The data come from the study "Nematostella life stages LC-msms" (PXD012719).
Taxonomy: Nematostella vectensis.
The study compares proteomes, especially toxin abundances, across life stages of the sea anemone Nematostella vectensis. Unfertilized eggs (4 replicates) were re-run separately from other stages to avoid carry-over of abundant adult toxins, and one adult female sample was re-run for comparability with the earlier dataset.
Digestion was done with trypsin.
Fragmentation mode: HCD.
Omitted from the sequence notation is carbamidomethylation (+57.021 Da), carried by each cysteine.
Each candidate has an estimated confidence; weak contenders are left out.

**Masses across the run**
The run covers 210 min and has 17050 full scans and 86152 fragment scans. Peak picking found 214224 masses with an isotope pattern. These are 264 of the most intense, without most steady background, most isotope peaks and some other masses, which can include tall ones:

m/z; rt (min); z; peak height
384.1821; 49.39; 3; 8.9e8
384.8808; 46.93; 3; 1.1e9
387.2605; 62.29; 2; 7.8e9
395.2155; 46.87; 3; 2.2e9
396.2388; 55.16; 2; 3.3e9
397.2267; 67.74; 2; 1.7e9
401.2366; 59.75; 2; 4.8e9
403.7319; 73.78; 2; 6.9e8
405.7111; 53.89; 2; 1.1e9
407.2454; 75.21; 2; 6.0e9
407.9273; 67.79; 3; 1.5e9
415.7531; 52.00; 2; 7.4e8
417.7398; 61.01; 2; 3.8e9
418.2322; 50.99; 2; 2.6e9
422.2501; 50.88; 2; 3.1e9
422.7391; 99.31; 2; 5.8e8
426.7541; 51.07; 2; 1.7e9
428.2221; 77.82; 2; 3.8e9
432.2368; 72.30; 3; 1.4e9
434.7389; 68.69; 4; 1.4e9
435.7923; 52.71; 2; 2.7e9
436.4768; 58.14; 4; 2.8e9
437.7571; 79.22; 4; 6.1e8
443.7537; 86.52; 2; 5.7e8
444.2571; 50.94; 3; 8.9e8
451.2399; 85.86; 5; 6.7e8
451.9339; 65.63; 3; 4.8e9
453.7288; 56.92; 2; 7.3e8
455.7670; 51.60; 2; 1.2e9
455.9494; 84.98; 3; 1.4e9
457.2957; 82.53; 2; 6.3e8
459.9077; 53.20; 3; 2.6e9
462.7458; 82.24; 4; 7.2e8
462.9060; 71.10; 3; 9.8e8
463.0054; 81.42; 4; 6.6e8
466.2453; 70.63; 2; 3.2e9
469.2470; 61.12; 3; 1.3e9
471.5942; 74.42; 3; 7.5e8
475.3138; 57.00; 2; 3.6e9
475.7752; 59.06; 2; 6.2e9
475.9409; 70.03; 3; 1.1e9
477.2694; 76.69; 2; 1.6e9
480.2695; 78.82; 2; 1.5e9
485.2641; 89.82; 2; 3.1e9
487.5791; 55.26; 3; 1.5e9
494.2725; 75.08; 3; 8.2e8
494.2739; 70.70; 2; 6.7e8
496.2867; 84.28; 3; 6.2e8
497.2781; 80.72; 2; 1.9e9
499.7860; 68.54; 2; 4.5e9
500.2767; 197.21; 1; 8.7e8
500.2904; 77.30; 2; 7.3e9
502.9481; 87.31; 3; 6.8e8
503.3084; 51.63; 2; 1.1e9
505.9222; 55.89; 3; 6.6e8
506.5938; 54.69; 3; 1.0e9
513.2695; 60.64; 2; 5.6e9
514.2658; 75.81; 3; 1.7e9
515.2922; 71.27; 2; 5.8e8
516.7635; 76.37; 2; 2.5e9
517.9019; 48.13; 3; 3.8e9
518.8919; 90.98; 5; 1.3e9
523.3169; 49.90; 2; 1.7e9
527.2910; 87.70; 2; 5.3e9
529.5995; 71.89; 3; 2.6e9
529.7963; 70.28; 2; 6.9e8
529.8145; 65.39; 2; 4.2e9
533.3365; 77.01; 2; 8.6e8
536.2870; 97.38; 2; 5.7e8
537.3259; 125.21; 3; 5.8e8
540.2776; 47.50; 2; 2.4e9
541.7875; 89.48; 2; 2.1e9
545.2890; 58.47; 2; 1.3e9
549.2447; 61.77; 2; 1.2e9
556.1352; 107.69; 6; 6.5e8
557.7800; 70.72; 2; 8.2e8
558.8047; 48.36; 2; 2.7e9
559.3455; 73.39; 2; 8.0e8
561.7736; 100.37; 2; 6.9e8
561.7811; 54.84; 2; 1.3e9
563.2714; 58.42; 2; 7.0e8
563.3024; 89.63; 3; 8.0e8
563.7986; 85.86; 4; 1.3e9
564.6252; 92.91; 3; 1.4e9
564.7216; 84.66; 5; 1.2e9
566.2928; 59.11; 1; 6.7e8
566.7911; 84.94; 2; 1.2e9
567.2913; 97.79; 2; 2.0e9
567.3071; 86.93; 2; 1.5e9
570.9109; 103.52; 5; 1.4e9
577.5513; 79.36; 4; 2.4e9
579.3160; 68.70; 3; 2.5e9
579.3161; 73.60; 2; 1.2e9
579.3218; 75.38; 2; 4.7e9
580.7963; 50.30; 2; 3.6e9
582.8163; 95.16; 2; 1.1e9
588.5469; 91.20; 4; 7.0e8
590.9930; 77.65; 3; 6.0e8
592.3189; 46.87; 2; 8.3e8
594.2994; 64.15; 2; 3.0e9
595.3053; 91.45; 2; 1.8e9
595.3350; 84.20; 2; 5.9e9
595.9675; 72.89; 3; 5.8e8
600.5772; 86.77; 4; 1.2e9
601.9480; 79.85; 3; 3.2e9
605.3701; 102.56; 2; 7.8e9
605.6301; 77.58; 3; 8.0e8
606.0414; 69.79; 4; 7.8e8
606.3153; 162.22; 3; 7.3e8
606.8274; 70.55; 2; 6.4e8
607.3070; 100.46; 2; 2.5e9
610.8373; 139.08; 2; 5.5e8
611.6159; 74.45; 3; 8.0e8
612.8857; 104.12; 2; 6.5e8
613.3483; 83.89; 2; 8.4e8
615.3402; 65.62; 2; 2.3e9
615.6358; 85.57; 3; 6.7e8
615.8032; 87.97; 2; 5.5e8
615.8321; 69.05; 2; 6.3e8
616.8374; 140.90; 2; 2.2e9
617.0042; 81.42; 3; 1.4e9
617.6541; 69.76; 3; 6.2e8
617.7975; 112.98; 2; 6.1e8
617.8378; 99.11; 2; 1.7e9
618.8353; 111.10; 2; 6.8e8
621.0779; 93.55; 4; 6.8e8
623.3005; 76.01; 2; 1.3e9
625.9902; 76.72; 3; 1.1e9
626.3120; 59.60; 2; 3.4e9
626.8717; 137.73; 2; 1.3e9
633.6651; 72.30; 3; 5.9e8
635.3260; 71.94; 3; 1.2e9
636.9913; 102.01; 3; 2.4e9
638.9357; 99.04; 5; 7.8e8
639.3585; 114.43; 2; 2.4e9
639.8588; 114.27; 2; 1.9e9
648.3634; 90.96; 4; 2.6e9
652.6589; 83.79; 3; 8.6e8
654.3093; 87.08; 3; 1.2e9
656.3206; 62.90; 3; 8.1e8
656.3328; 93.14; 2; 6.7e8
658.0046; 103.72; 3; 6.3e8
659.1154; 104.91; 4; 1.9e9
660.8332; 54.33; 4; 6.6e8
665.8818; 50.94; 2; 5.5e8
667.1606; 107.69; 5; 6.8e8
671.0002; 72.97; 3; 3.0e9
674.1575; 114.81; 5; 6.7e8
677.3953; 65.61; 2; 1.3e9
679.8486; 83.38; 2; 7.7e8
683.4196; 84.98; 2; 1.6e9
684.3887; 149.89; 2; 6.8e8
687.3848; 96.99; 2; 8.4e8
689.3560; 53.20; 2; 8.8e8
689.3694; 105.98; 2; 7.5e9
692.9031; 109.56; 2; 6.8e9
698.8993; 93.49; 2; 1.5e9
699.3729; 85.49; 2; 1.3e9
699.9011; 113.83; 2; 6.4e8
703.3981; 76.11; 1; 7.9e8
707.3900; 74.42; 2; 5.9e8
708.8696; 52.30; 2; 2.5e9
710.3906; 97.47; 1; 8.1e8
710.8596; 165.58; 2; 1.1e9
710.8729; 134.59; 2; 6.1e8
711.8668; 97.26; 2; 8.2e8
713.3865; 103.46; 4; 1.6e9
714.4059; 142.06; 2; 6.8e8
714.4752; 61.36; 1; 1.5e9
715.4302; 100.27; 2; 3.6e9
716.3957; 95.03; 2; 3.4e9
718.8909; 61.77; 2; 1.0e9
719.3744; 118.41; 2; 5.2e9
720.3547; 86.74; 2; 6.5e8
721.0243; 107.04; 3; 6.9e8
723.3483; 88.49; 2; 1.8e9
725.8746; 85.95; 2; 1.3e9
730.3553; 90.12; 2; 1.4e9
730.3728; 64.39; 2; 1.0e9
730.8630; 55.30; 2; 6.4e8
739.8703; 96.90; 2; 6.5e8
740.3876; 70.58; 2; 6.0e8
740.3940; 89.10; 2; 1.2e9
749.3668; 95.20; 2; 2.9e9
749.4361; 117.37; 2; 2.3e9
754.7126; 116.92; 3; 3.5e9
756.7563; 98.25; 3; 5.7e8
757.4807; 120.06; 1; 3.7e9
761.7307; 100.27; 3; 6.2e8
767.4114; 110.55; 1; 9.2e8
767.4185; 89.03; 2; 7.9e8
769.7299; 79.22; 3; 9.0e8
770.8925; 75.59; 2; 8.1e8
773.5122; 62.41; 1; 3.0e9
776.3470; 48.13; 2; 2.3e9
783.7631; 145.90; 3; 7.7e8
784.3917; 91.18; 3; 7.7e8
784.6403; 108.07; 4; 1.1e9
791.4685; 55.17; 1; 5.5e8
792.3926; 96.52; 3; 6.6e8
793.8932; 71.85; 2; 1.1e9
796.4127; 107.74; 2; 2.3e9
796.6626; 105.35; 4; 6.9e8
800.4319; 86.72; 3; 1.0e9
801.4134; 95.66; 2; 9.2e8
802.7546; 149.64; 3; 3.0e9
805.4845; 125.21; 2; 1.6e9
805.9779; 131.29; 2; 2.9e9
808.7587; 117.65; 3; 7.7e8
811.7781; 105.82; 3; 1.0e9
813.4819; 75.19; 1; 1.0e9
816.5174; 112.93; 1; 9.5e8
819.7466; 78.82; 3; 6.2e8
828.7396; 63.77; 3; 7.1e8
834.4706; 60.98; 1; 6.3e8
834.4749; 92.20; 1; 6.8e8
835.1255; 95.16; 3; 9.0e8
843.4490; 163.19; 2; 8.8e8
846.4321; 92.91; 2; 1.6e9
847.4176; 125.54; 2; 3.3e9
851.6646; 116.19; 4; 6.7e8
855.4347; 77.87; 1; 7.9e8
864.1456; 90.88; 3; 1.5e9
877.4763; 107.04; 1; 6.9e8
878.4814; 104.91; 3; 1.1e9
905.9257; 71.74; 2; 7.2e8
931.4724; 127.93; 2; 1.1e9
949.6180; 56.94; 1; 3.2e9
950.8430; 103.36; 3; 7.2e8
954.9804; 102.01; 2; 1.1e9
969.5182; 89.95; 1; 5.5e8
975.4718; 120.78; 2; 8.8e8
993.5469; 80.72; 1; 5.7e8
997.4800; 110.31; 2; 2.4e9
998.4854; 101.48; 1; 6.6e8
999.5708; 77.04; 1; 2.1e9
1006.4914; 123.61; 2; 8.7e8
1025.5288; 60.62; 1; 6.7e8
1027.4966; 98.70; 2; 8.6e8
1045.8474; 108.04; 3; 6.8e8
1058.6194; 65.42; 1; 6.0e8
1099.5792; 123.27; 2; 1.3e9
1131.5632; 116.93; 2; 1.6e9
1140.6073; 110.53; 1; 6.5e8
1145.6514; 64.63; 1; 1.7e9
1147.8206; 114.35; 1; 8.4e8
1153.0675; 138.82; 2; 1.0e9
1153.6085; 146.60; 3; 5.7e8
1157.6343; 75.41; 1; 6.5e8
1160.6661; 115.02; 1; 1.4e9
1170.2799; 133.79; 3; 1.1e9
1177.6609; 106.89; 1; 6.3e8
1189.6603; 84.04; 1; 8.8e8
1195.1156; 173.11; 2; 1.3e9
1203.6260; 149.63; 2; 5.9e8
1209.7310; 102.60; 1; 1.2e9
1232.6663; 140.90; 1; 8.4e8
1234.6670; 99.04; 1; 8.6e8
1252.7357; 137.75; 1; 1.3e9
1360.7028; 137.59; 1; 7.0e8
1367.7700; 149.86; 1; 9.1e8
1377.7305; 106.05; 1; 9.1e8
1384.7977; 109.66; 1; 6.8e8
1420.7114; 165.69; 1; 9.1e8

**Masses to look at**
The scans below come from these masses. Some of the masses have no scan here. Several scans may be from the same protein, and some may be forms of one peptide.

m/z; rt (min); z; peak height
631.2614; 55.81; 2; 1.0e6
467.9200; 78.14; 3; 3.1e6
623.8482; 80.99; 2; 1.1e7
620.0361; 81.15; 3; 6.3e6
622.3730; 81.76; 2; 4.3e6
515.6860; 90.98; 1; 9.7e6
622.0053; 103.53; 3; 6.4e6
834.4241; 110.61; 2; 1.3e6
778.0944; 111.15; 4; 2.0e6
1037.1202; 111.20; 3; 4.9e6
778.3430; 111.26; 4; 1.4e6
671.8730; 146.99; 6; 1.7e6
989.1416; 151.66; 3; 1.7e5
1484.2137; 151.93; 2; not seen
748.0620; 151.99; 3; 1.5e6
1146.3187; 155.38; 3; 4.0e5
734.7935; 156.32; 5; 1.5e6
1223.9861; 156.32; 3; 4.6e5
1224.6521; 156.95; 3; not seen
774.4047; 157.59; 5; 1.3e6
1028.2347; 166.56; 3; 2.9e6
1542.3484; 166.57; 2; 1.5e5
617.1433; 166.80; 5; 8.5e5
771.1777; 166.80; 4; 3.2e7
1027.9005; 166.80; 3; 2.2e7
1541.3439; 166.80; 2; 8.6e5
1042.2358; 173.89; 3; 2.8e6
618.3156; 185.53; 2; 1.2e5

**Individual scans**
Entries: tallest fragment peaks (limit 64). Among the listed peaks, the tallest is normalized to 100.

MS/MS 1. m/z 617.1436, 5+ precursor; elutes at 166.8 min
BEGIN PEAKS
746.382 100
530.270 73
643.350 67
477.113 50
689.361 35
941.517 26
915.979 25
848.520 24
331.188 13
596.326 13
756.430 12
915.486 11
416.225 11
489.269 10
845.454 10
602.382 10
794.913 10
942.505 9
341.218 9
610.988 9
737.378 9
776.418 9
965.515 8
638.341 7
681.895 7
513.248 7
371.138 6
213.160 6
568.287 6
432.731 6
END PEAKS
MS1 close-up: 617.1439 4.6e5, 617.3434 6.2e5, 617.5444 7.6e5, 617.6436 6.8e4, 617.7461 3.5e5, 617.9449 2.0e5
Hits:
1. HSFEIIHLLTGENPLQVLVNAIINSGPR (prob. 90%)
Peak annotations:
mz,ion
213.16,int VL
341.22,int LQV
416.23,y_4
489.27,b_8++
513.25,y_5-NH3
530.27,y_5
596.33,b_10++
643.35,y_6
681.90,y_13-H2O++
689.36,b_12++
737.38,b_13-H2O++
746.38,b_13++
756.43,y_7
794.91,b_14++
915.49,b_16++
941.52,y_9

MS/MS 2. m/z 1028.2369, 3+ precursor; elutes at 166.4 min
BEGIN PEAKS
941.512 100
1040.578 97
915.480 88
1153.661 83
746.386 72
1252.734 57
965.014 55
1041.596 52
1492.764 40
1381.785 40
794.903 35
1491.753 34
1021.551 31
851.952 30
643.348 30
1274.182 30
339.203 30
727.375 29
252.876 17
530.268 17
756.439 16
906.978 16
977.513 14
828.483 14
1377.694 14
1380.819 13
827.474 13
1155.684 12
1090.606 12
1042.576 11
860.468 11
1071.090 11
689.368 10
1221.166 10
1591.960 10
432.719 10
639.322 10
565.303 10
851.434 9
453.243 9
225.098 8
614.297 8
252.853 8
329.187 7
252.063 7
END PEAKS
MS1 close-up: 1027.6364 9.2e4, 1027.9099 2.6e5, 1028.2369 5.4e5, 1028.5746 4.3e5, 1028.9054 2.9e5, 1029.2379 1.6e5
Hits:
1. HSFEIIHLLTGENPLQVLVNAIINSGPR with an M+1 precursor (prob. 99%)
Peak annotations:
mz,ion
225.10,b_2
329.19,y_3
339.20,int PLQ
432.72,b_7++
453.24,int NPLQ
530.27,y_5
614.30,b_5
643.35,y_6
689.37,b_12++
727.38,b_6
746.39,b_13++
756.44,y_7
794.90,b_14++
827.47,y_8
828.48,y_8 M+1
906.98,b_16-NH3++
915.48,b_16++
941.51,y_9
965.01,b_17++
977.51,b_8
1021.55,b_18++
1040.58,y_10
1071.09,b_19++
1090.61,b_9
1153.66,y_11
1252.73,y_12
1377.69,b_12
1380.82,y_13
1491.75,b_13
1492.76,b_13 M+1

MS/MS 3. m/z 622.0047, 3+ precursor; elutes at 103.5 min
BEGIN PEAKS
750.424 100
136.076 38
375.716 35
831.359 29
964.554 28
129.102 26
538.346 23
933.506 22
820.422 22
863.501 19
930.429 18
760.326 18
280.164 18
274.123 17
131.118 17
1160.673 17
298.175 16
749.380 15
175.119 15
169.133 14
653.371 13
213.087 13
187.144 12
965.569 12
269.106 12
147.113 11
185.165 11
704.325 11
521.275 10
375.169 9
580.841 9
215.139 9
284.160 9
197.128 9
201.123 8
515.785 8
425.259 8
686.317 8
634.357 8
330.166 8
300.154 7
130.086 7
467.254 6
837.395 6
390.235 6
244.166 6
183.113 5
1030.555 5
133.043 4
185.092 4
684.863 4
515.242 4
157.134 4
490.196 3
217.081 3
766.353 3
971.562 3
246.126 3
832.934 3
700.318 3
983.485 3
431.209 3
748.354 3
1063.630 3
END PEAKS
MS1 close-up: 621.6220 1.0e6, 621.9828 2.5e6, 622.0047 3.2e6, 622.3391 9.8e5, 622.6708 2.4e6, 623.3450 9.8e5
Hits:
1. LCTLDTPVTLPDIIHR (prob. 99%)
Peak annotations:
mz,ion
133.04,Imm-C(cam)
175.12,y_1
246.13,a_2
274.12,b_2
280.16,int TPV-H2O
298.18,int TPV
330.17,int TLD
375.17,b_3
375.72,y_6++
425.26,y_3
431.21,int TLDT
490.20,int CTLD
538.35,y_4
580.84,y_10++
653.37,y_5
686.32,b_6-H2O
704.33,b_6
750.42,y_6
863.50,y_7
964.55,y_8
983.49,b_9-H2O
1063.63,y_9
1160.67,y_10

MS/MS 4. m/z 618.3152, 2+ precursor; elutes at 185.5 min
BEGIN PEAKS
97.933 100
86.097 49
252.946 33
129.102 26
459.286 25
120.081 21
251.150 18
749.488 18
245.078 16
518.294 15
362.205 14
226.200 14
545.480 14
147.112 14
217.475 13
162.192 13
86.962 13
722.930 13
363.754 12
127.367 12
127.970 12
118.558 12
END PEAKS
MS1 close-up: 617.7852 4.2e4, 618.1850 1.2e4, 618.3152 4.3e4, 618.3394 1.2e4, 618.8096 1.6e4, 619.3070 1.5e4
Hits: no confident match

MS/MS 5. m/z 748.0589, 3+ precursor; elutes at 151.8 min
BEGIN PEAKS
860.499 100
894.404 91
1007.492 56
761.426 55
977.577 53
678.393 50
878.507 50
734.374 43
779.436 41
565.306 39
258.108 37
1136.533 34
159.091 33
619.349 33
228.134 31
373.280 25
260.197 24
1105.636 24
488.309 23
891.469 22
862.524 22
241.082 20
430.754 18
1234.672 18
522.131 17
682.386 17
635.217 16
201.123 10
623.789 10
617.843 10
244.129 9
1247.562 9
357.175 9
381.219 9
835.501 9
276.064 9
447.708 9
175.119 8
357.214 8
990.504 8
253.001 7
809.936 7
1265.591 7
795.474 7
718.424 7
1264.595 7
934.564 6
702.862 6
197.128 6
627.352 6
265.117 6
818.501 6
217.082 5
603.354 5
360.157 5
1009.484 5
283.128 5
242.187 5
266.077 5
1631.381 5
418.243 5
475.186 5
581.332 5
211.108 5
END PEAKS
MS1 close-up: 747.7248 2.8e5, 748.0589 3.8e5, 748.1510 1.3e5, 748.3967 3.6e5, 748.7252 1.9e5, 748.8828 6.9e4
Hits: no peptide assigned

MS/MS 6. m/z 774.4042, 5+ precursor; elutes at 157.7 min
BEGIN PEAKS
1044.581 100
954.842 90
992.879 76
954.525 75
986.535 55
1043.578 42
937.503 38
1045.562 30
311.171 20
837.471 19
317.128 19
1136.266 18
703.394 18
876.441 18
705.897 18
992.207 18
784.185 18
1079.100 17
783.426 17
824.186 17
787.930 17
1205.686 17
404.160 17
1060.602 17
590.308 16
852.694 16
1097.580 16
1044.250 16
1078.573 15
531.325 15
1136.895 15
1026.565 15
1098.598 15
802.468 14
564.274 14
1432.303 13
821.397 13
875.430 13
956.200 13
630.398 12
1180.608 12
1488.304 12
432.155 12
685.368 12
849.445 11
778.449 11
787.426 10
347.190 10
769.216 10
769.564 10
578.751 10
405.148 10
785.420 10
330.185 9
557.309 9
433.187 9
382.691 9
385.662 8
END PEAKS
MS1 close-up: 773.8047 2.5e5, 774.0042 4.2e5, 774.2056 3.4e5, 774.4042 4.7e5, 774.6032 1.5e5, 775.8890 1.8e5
Hits:
1. AVSAMDCGVLPISHEAAAIGEIVYHTLGSIVLDKAEK with an M+3 precursor (prob. 90%)
Peak annotations:
mz,ion
311.17,b_4-H2O
317.13,int CGV
347.19,y_3
432.16,int DCGV
564.27,int PISHE
590.31,y_5
703.39,y_6
705.90,y_13++
787.43,y_14++
787.93,y_14++ M+1
802.47,y_7
986.54,y_18++
992.21,y_28+++
1097.58,y_31+++

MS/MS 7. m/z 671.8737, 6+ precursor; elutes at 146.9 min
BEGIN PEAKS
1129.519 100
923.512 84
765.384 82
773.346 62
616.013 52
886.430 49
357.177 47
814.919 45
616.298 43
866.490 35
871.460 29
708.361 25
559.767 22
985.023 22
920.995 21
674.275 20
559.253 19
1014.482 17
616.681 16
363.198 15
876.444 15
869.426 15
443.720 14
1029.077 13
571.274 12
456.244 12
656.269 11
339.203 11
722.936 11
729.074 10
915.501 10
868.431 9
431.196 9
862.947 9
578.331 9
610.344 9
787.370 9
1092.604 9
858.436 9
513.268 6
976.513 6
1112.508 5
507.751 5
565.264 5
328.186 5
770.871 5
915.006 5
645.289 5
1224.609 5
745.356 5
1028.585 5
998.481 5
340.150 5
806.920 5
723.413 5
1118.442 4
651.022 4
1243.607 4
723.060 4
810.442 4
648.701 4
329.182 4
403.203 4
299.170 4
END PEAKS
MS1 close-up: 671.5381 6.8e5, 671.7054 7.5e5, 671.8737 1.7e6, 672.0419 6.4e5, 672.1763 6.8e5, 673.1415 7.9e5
Hits:
1. IIKHSFEIIHLLTGENPLQVLVNAIINSGPREDSTR with an M+2 precursor (prob. 90%)
Peak annotations:
mz,ion
299.17,int NAI
339.20,int PLQ
363.20,y_3
559.77,y_10++
616.01,b_16+++
616.30,y_11++
708.36,y_13++
722.94,b_12++
745.36,y_6-H2O
765.38,y_14++
814.92,y_15++
862.95,y_16-NH3++
866.49,b_15++
871.46,y_16++
915.01,b_16-NH3++
915.50,b_16-NH3++ M+1
921.00,y_17++
923.51,b_16++
976.51,y_18-NH3++
985.02,y_18++
1028.59,b_18++
1029.08,b_18++ M+1
1092.60,b_19++

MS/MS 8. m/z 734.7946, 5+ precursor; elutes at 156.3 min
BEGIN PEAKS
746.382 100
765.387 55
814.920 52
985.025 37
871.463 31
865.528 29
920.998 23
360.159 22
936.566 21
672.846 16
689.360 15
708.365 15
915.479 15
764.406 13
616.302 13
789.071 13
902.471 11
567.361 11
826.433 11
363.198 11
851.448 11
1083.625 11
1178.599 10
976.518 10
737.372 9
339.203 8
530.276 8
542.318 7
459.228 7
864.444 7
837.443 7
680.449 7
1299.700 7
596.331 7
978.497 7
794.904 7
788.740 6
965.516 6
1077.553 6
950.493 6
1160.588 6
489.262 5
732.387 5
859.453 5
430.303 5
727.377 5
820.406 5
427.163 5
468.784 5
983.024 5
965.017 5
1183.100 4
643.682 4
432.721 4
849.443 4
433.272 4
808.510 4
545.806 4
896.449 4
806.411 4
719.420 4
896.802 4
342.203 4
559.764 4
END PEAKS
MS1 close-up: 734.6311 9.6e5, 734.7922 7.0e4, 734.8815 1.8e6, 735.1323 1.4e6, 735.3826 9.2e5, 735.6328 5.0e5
Against scan 1, the neutral mass is about 588.25 Da heavier. The peaks in common include that scan's b_8++, b_10++, b_12++, b_13++, b_14++ and b_16++.
Hits:
1. HSFEIIHLLTGENPLQVLVNAIINSGPREDSTR (prob. 99%)
Peak annotations:
mz,ion
339.20,int PLQ
363.20,y_3
432.72,b_7++
459.23,y_8++
489.26,b_8++
530.28,b_14+++
545.81,b_9++
559.76,y_10++
596.33,b_10++
616.30,y_11++
643.68,b_17+++
672.85,y_12++
689.36,b_12++
708.37,y_13++
727.38,b_6
737.37,b_13-H2O++
746.38,b_13++
765.39,y_14++
794.90,b_14++
806.41,y_15-NH3++
814.92,y_15++
851.45,b_15++
864.44,b_7
871.46,y_16++
915.48,b_16++
921.00,y_17++
965.02,b_17++
965.52,b_17++ M+1
976.52,y_18-NH3++
985.03,y_18++
Likely also present: MVEVLAEEAHVVTPMSEFAGQIHAIVK/4 at m/z 734.63, with b_3 360.16, y_4 430.30, y_5 567.36, y_6 680.45, y_8 865.53, y_9 936.57, y_10 1083.63, y_12 1299.70

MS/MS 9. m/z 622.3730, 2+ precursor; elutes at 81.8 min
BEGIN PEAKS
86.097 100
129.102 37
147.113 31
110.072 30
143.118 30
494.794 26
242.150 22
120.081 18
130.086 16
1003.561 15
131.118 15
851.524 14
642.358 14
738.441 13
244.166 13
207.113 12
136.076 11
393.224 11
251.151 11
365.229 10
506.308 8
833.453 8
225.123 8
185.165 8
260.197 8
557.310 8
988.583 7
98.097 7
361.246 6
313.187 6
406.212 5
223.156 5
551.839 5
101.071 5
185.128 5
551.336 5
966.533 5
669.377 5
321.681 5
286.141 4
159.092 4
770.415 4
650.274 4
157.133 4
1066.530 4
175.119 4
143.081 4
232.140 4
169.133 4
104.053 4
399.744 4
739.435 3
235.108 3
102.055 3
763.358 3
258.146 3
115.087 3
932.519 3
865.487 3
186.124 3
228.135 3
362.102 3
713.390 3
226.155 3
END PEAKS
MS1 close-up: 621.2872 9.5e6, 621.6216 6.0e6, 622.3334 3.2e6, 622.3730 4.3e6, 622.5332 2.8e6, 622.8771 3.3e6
Hits:
1. AALHLYTITLK (prob. 99%)
Peak annotations:
mz,ion
86.10,Imm-L/I
110.07,Imm-H
115.09,a_2
129.10,y_1-H2O
130.09,y_1-NH3
136.08,Imm-Y
143.08,b_2
147.11,y_1
157.13,int AL-CO
185.13,int AL
223.16,int LH-CO
251.15,int LH
260.20,y_2
361.25,y_3
365.23,a_4
393.22,b_4
494.79,y_8++
506.31,b_5
551.34,y_9++
551.84,y_9++ M+1
669.38,b_6
738.44,y_6
770.42,b_7
851.52,y_7
865.49,b_8-H2O
966.53,b_9-H2O
988.58,y_8

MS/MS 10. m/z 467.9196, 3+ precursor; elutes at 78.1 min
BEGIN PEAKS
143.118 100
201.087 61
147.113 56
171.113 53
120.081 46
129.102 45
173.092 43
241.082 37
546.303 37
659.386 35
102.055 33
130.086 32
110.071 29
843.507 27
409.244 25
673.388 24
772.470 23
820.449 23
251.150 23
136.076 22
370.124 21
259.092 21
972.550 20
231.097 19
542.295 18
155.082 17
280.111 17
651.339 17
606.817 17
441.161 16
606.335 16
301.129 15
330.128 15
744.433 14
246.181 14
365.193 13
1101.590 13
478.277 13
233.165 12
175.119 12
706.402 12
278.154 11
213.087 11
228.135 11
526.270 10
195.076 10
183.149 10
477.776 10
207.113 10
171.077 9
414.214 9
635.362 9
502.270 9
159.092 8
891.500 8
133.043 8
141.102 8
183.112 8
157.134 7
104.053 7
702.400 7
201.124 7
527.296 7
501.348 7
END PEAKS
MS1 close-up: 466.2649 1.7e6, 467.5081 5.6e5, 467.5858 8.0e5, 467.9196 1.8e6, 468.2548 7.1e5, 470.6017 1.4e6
Hits:
1. VAEEEALLHYVK with an M+1 precursor (prob. 99%)
Peak annotations:
mz,ion
102.06,Imm-E
110.07,Imm-H
129.10,y_1-H2O
130.09,y_1-NH3
136.08,Imm-Y
143.12,a_2
147.11,y_1
171.11,b_2
173.09,int AE-CO
201.09,int AE
231.10,int EE-CO
241.08,int EE-H2O
246.18,y_2
251.15,int LH
259.09,int EE
301.13,int HY
330.13,int AEE
409.24,y_3
414.21,int LHY
477.78,y_8-H2O++
478.28,y_8-H2O++ M+1
527.30,int LLHY
542.30,y_9-H2O++
546.30,y_4
606.82,y_10-H2O++
651.34,y_11++
659.39,y_5
772.47,y_6
843.51,y_7
972.55,y_8
1101.59,y_9

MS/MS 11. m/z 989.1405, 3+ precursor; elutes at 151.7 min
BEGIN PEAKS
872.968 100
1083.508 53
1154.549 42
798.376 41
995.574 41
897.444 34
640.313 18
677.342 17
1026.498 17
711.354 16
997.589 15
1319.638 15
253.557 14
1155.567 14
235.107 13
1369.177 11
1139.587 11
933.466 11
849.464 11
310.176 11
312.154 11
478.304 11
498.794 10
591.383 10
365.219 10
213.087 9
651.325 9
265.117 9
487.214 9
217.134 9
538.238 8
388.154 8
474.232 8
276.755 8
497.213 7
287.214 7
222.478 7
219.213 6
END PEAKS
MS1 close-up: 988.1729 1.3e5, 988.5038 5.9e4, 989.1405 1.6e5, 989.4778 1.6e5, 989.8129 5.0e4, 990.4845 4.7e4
Hits:
1. ATDDDYYYLTPPLGLLAGEVSAGCLYK (prob. 90%)
Peak annotations:
mz,ion
310.18,y_2
365.22,int PPLG
478.30,int PPLGL
591.38,int PPLGLL
640.31,y_5
711.35,y_6
798.38,y_7
872.97,y_17++
897.44,y_8
1026.50,y_9
1083.51,y_10
1154.55,y_11

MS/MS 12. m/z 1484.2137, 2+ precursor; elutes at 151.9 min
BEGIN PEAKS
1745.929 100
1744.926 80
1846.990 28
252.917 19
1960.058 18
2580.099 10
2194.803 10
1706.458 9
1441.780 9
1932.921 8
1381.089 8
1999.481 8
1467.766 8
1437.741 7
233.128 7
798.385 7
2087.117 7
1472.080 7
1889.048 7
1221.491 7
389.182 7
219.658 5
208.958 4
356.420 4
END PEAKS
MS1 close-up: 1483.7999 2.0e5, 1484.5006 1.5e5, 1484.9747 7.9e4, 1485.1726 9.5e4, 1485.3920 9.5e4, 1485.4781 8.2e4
Hits:
1. ATDDDYYYLTPPLGLLAGEVSAGCLYK with an M+2 precursor (prob. 60%)
Peak annotations:
mz,ion
798.39,y_7
1221.49,b_10
1437.74,y_14
1744.93,y_17
1745.93,y_17 M+1

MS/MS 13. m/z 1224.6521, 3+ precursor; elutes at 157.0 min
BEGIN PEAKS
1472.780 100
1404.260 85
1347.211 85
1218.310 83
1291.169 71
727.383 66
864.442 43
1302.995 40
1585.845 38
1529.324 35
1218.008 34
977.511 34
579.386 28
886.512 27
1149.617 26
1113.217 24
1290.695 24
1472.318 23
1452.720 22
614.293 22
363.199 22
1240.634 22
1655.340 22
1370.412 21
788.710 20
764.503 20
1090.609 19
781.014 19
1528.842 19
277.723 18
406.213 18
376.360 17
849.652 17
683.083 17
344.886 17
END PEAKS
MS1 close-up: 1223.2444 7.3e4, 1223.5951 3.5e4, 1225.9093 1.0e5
Hits:
1. HSFEIIHLLTGENPLQVLVN(+0.98)AIINSGPREDSTR with an M+1 precursor (prob. 35%)
2. HSFEIIHLLTGENPLQVLVNAIIN(+0.98)SGPREDSTR with an M+1 precursor (prob. 35%)
3. HSFEIIHLLTGENPLQ(+0.98)VLVNAIINSGPREDSTR with an M+1 precursor (prob. 10%)
4. HSFEIIHLLTGEN(+0.98)PLQVLVNAIINSGPREDSTR with an M+1 precursor (prob. 10%)
Peak annotations for the leading candidate:
mz,ion
363.20,y_3
614.29,b_5
727.38,b_6
864.44,b_7
977.51,b_8
1090.61,b_9
1149.62,y_31+++
1218.31,precursor-H2O+++
1240.63,y_23++
1291.17,y_24++
1404.26,y_26++
1472.78,y_27++
1529.32,y_28++
1585.85,y_29++

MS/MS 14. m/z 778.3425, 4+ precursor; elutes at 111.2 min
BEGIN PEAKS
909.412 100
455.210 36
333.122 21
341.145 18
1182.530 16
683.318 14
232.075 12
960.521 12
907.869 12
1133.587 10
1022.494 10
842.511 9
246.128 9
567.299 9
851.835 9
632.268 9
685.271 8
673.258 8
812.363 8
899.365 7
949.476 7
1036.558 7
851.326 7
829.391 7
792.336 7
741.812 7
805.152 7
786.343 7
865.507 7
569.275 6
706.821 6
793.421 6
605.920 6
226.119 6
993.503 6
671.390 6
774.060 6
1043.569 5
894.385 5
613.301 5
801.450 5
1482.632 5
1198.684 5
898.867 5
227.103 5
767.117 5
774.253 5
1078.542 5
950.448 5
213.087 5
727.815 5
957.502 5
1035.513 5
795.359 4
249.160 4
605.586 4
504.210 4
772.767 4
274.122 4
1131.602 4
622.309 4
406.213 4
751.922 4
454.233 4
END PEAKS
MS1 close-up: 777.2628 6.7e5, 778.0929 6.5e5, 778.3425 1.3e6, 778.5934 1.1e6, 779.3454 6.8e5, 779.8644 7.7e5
Hits:
1. CATPQDLMNMQHCNLLCLPENYQMK with an M+1 precursor (prob. 95%)
Peak annotations:
mz,ion
226.12,int PQ
227.10,int PE
232.08,b_2
246.13,int LC-CO
274.12,int LC
333.12,b_3
341.15,int PQD
406.21,y_3
455.21,y_7++
504.21,int PENY
569.28,y_4
632.27,int PENYQ
673.26,b_6
683.32,y_5
786.34,b_7
812.36,y_6
851.33,b_14++
898.87,b_15-H2O++
899.37,b_8-H2O
907.87,b_15++
909.41,y_7
1022.49,y_8
1182.53,y_9

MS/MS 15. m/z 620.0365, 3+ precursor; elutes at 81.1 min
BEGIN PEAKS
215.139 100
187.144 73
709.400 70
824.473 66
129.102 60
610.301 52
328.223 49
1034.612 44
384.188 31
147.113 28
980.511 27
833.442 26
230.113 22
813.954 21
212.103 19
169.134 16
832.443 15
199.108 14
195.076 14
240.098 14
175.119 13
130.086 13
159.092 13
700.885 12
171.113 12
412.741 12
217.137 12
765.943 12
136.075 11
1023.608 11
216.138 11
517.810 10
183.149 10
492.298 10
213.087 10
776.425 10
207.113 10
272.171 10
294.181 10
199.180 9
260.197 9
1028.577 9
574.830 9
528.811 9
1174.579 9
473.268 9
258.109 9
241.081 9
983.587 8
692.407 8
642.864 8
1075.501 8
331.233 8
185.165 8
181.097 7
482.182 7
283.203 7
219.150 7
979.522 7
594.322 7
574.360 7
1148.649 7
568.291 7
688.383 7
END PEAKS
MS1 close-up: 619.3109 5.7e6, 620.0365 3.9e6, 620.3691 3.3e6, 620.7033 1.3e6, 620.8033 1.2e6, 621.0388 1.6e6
Hits:
1. TLLLPTANPLPQAQKPR (prob. 99%)
Peak annotations:
mz,ion
171.11,int PT-CO
175.12,y_1
181.10,int PT-H2O
187.14,a_2
199.11,int PT
212.10,int NP
215.14,b_2
272.17,y_2
328.22,b_3
384.19,int PTAN
412.74,y_7++
517.81,y_9++
574.83,y_10++
594.32,int PTANPL
700.89,y_13-NH3++
709.40,y_13++
765.94,y_14++
1034.61,b_10
1148.65,y_10

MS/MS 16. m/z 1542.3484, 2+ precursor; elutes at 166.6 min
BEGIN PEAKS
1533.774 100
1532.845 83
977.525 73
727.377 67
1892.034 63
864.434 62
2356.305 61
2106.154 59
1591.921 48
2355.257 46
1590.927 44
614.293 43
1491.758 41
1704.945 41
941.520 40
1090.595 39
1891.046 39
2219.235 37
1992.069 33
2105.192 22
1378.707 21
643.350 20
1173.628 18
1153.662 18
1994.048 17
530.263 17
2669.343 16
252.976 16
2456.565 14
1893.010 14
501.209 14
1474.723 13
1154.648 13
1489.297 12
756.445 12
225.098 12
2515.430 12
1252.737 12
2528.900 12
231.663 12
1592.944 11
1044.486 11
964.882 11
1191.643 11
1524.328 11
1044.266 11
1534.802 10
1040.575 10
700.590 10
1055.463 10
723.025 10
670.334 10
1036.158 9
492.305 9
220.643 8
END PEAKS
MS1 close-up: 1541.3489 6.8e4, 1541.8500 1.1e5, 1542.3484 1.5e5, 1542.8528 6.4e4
Hits:
1. HSFEIIHLLTGENPLQVLVNAIINSGPR with an M+2 precursor (prob. 75%)
2. HSFEIIHLLTGENPLQ(+0.98)VLVNAIINSGPR with an M+1 precursor (prob. 20%)
Deamidation and a 13C precursor both add about 1 Da.
Peak annotations for the leading candidate:
mz,ion
225.10,b_2
501.21,b_4
530.26,y_5
614.29,b_5
643.35,y_6
727.38,b_6
756.45,y_7
864.43,b_7
941.52,y_9
977.53,b_8
1040.58,y_10
1090.60,b_9
1153.66,y_11
1154.65,b_21-H2O++
1173.63,b_10-H2O
1191.64,b_10
1252.74,y_12
1474.72,b_13-NH3
1491.76,b_13
1532.85,precursor-NH3++
1590.93,y_15
1591.92,y_15 M+1
1704.95,y_16
1891.05,y_18
1892.03,y_18 M+1
1992.07,y_19
2105.19,y_20

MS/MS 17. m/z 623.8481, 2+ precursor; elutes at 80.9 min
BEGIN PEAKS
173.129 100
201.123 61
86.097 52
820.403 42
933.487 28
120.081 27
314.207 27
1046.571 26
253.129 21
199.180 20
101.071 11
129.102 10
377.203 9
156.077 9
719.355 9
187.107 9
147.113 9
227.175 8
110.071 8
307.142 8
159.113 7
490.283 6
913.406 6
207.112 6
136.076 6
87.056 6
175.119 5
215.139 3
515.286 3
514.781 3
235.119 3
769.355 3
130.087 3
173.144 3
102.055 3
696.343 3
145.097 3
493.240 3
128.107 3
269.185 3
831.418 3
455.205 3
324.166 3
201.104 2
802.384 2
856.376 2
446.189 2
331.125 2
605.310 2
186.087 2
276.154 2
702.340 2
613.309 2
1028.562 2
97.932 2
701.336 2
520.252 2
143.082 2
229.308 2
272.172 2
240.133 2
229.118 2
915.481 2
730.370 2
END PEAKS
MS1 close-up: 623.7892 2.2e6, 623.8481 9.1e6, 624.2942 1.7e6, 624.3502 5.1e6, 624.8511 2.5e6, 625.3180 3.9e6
Hits:
1. SILLTNDLTEK (prob. 99%)
Peak annotations:
mz,ion
86.10,Imm-L/I
87.06,Imm-N
102.06,Imm-E
129.10,y_1-H2O
130.09,y_1-NH3
147.11,y_1
173.13,a_2
199.18,int IL-CO
201.12,b_2
215.14,int LT
227.18,int IL
229.12,int DL
276.15,y_2
314.21,b_3
331.13,int TND
377.20,y_3
490.28,y_4
514.78,y_9-H2O++
515.29,y_9-H2O++ M+1
605.31,y_5
719.36,y_6
820.40,y_7
915.48,y_8-H2O
933.49,y_8
1028.56,y_9-H2O
1046.57,y_9

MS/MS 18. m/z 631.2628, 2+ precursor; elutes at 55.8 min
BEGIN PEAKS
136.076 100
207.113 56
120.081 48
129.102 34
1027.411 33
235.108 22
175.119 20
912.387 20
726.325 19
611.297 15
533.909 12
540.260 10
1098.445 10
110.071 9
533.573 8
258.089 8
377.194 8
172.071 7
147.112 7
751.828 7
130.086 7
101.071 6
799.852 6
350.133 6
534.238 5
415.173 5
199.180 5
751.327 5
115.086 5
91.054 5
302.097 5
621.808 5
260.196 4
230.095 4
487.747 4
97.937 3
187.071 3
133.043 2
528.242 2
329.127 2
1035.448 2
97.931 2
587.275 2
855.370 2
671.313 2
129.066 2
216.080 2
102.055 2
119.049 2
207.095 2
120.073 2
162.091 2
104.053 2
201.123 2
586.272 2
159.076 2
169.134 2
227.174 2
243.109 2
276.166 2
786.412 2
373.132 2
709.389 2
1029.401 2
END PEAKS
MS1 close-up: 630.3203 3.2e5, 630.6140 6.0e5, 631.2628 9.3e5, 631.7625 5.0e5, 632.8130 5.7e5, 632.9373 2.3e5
Hits:
1. YADGEDAYAMR (prob. 99%)
Peak annotations:
mz,ion
102.06,Imm-E
104.05,Imm-M
136.08,Imm-Y
159.08,int AD-CO
175.12,y_1
187.07,int AD
207.11,a_2
235.11,b_2
302.10,int DGE
350.13,b_3
377.19,y_3
540.26,y_4
611.30,y_5
726.33,y_6
855.37,y_7
912.39,y_8
1027.41,y_9
1098.45,y_10

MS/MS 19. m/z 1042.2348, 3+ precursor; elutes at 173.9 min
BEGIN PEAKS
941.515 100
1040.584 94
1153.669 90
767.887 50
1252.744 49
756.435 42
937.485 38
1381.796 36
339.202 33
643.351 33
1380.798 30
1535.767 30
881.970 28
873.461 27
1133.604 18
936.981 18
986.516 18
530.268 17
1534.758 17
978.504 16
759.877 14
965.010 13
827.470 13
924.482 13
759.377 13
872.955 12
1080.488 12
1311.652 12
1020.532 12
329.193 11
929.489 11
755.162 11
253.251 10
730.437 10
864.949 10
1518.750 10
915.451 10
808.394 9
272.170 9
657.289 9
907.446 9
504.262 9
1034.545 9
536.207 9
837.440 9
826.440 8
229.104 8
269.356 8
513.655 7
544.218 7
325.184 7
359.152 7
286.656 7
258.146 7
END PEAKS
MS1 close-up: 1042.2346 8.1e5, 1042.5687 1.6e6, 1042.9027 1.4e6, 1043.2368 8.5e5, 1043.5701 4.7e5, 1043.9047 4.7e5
Hits: no confident match

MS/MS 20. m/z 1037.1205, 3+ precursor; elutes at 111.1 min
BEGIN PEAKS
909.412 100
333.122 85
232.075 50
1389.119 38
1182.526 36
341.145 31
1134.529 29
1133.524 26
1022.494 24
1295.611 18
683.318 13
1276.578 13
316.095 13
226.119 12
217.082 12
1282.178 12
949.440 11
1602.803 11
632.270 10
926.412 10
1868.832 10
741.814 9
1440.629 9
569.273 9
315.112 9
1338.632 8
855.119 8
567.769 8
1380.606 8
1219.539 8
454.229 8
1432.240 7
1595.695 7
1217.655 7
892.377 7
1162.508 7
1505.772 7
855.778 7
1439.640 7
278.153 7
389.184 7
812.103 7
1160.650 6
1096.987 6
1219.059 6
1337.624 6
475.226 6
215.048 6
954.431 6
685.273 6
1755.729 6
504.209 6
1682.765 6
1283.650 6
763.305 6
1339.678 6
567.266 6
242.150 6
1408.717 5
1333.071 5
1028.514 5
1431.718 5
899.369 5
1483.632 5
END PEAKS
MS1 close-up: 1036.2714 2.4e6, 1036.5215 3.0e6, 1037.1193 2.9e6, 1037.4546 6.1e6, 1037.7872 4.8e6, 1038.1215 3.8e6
Hits:
1. CATPQDLMNMQHCNLLCLPENYQMK (prob. 99%)
Peak annotations:
mz,ion
226.12,int PQ
232.08,b_2
278.15,y_2
315.11,b_3-H2O
333.12,b_3
341.15,int PQD
389.18,y_3-NH3
454.23,int PQDL
504.21,int PENY
569.27,y_4
632.27,int PENYQ
683.32,y_5
763.31,int PENYQM
899.37,b_8-H2O
909.41,y_7
926.41,y_22+++
1022.49,y_8
1096.99,y_17++
1162.51,y_18++
1182.53,y_9
1219.06,y_19++
1295.61,y_10
1380.61,y_22-NH3++
1389.12,y_22++
1439.64,y_23++
1682.77,y_13

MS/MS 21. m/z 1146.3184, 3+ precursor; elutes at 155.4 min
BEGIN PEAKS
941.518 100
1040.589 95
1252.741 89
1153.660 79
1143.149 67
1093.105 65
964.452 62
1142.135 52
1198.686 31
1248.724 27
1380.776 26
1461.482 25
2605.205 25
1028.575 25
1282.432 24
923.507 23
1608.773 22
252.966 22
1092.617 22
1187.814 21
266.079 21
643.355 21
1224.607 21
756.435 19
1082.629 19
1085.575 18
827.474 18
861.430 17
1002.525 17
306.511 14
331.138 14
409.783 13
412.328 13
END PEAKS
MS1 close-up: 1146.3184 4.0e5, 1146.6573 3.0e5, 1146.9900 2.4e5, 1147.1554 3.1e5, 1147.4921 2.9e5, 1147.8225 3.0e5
Hits:
1. IIKHSFEIIHLLTGENPLQVLVNAIINSGPR with an M+1 precursor (prob. 90%)
Peak annotations:
mz,ion
643.36,y_6
756.44,y_7
827.47,y_8
923.51,b_16++
941.52,y_9
1028.58,b_18++
1040.59,y_10
1092.62,b_19++
1142.14,b_20++
1153.66,y_11
1198.69,b_21++
1252.74,y_12
1380.78,y_13

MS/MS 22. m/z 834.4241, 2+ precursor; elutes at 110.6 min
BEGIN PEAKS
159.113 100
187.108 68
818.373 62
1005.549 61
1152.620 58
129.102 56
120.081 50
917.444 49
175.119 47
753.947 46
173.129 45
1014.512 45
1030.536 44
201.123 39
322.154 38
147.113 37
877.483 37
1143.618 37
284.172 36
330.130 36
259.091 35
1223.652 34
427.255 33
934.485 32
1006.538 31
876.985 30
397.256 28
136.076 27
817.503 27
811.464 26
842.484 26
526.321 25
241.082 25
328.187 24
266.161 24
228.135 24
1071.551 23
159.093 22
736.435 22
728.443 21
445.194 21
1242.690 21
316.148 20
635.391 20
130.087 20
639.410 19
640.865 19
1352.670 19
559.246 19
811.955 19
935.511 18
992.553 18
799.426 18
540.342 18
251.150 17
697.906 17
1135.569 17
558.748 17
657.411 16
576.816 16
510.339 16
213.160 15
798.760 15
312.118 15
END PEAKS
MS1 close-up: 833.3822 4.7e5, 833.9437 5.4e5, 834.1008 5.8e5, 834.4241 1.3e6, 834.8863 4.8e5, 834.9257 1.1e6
Hits:
1. SVEEAFYNAFLLHK (prob. 99%)
Peak annotations:
mz,ion
120.08,Imm-F
129.10,y_1-H2O
130.09,y_1-NH3
136.08,Imm-Y
147.11,y_1
159.11,a_2
187.11,b_2
266.16,y_2-H2O
284.17,y_2
312.12,int EEA-H2O
316.15,b_3
330.13,int EEA
397.26,y_3
445.19,b_4
510.34,y_4
576.82,y_9++
657.41,y_5
728.44,y_6
842.48,y_7
1005.55,y_8
1152.62,y_9
1223.65,y_10

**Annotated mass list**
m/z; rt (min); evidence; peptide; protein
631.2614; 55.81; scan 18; YADGEDAYAMR; N-terminal amino-acid N(alpha)-acetyltransferase NatA (A7SJ87)
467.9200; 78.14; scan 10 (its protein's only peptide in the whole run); VAEEEALLHYVK with an M+1 precursor; Kinetochore-associated protein 1 (A7RZQ2) (rests on one peptide)
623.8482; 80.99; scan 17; SILLTNDLTEK; NIF3-like protein 1 (A7SAJ3)
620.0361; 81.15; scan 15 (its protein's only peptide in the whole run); TLLLPTANPLPQAQKPR; Kinetochore-associated protein 1 (A7RZQ2) (rests on one peptide)
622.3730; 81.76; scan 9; AALHLYTITLK; N-terminal amino-acid N(alpha)-acetyltransferase NatA (A7SJ87)
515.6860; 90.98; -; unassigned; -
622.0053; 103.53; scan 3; LCTLDTPVTLPDIIHR; NIF3-like protein 1 (A7SAJ3)
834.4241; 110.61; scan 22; SVEEAFYNAFLLHK; Class II aldolase/adducin N-terminal domain-containing protein (A7S0I0)
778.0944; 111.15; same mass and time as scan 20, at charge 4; CATPQDLMNMQHCNLLCLPENYQMK; N-terminal amino-acid N(alpha)-acetyltransferase NatA (A7SJ87)
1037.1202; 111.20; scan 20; CATPQDLMNMQHCNLLCLPENYQMK; N-terminal amino-acid N(alpha)-acetyltransferase NatA (A7SJ87)
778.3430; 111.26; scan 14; CATPQDLMNMQHCNLLCLPENYQMK with an M+1 precursor; N-terminal amino-acid N(alpha)-acetyltransferase NatA (A7SJ87)
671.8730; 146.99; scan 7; IIKHSFEIIHLLTGENPLQVLVNAIINSGPREDSTR with an M+2 precursor; Small ribosomal subunit protein uS7 domain-containing protein (A7RMZ3)
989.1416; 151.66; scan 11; ATDDDYYYLTPPLGLLAGEVSAGCLYK; Class II aldolase/adducin N-terminal domain-containing protein (A7S0I0)
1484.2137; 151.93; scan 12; ATDDDYYYLTPPLGLLAGEVSAGCLYK with an M+2 precursor (uncertain); Class II aldolase/adducin N-terminal domain-containing protein (A7S0I0), if the peptide is right
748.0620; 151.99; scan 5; unassigned; -
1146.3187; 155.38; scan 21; IIKHSFEIIHLLTGENPLQVLVNAIINSGPR with an M+1 precursor; Small ribosomal subunit protein uS7 domain-containing protein (A7RMZ3)
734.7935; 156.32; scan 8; HSFEIIHLLTGENPLQVLVNAIINSGPREDSTR; Small ribosomal subunit protein uS7 domain-containing protein (A7RMZ3)
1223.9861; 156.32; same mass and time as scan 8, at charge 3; HSFEIIHLLTGENPLQVLVNAIINSGPREDSTR; Small ribosomal subunit protein uS7 domain-containing protein (A7RMZ3)
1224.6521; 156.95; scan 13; HSFEIIHLLTGENPLQVLVN(+0.98)AIINSGPREDSTR with an M+1 precursor (uncertain); Small ribosomal subunit protein uS7 domain-containing protein (A7RMZ3)
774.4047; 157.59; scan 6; AVSAMDCGVLPISHEAAAIGEIVYHTLGSIVLDKAEK with an M+3 precursor; Class II aldolase/adducin N-terminal domain-containing protein (A7S0I0)
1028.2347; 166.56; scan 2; HSFEIIHLLTGENPLQVLVNAIINSGPR with an M+1 precursor; Small ribosomal subunit protein uS7 domain-containing protein (A7RMZ3)
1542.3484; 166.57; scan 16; HSFEIIHLLTGENPLQVLVNAIINSGPR with an M+2 precursor (uncertain); Small ribosomal subunit protein uS7 domain-containing protein (A7RMZ3)
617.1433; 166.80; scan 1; HSFEIIHLLTGENPLQVLVNAIINSGPR; Small ribosomal subunit protein uS7 domain-containing protein (A7RMZ3)
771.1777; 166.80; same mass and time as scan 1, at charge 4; HSFEIIHLLTGENPLQVLVNAIINSGPR; Small ribosomal subunit protein uS7 domain-containing protein (A7RMZ3)
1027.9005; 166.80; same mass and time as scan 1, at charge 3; HSFEIIHLLTGENPLQVLVNAIINSGPR; Small ribosomal subunit protein uS7 domain-containing protein (A7RMZ3)
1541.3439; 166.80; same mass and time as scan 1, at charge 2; HSFEIIHLLTGENPLQVLVNAIINSGPR; Small ribosomal subunit protein uS7 domain-containing protein (A7RMZ3)
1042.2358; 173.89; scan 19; unassigned; -
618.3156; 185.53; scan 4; unassigned; -

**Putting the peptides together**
- Scans 1, 2, 7, 8, 13, 16 and 21: 4 peptides of Small ribosomal subunit protein uS7 domain-containing protein (NEMVEDRAFT_v1g160743, A7RMZ3). These scans cover residues 97-132 of its 209 residues.
- Scans 3 and 17: 2 peptides of NIF3-like protein 1 (NEMVEDRAFT_v1g187611, A7SAJ3). These scans cover residues 39-49 and 225-240 of its 349 residues.
- Scans 6, 11 and 22: 3 peptides of Class II aldolase/adducin N-terminal domain-containing protein (NEMVEDRAFT_v1g204900, A7S0I0). These scans cover residues 259-285, 333-369 and 396-409 of its 531 residues. Scan 12 may belong here too.
- Scans 9, 14, 18 and 20: 3 peptides of N-terminal amino-acid N(alpha)-acetyltransferase NatA (NEMVEDRAFT_v1g230324, A7SJ87). These scans cover residues 5-29, 117-127 and 138-148 of its 158 residues.
- Scans 10 and 15: 2 peptides of Kinetochore-associated protein 1 (NEMVEDRAFT_v1g204547, A7RZQ2). These scans cover residues 831-859 of its 1439 residues.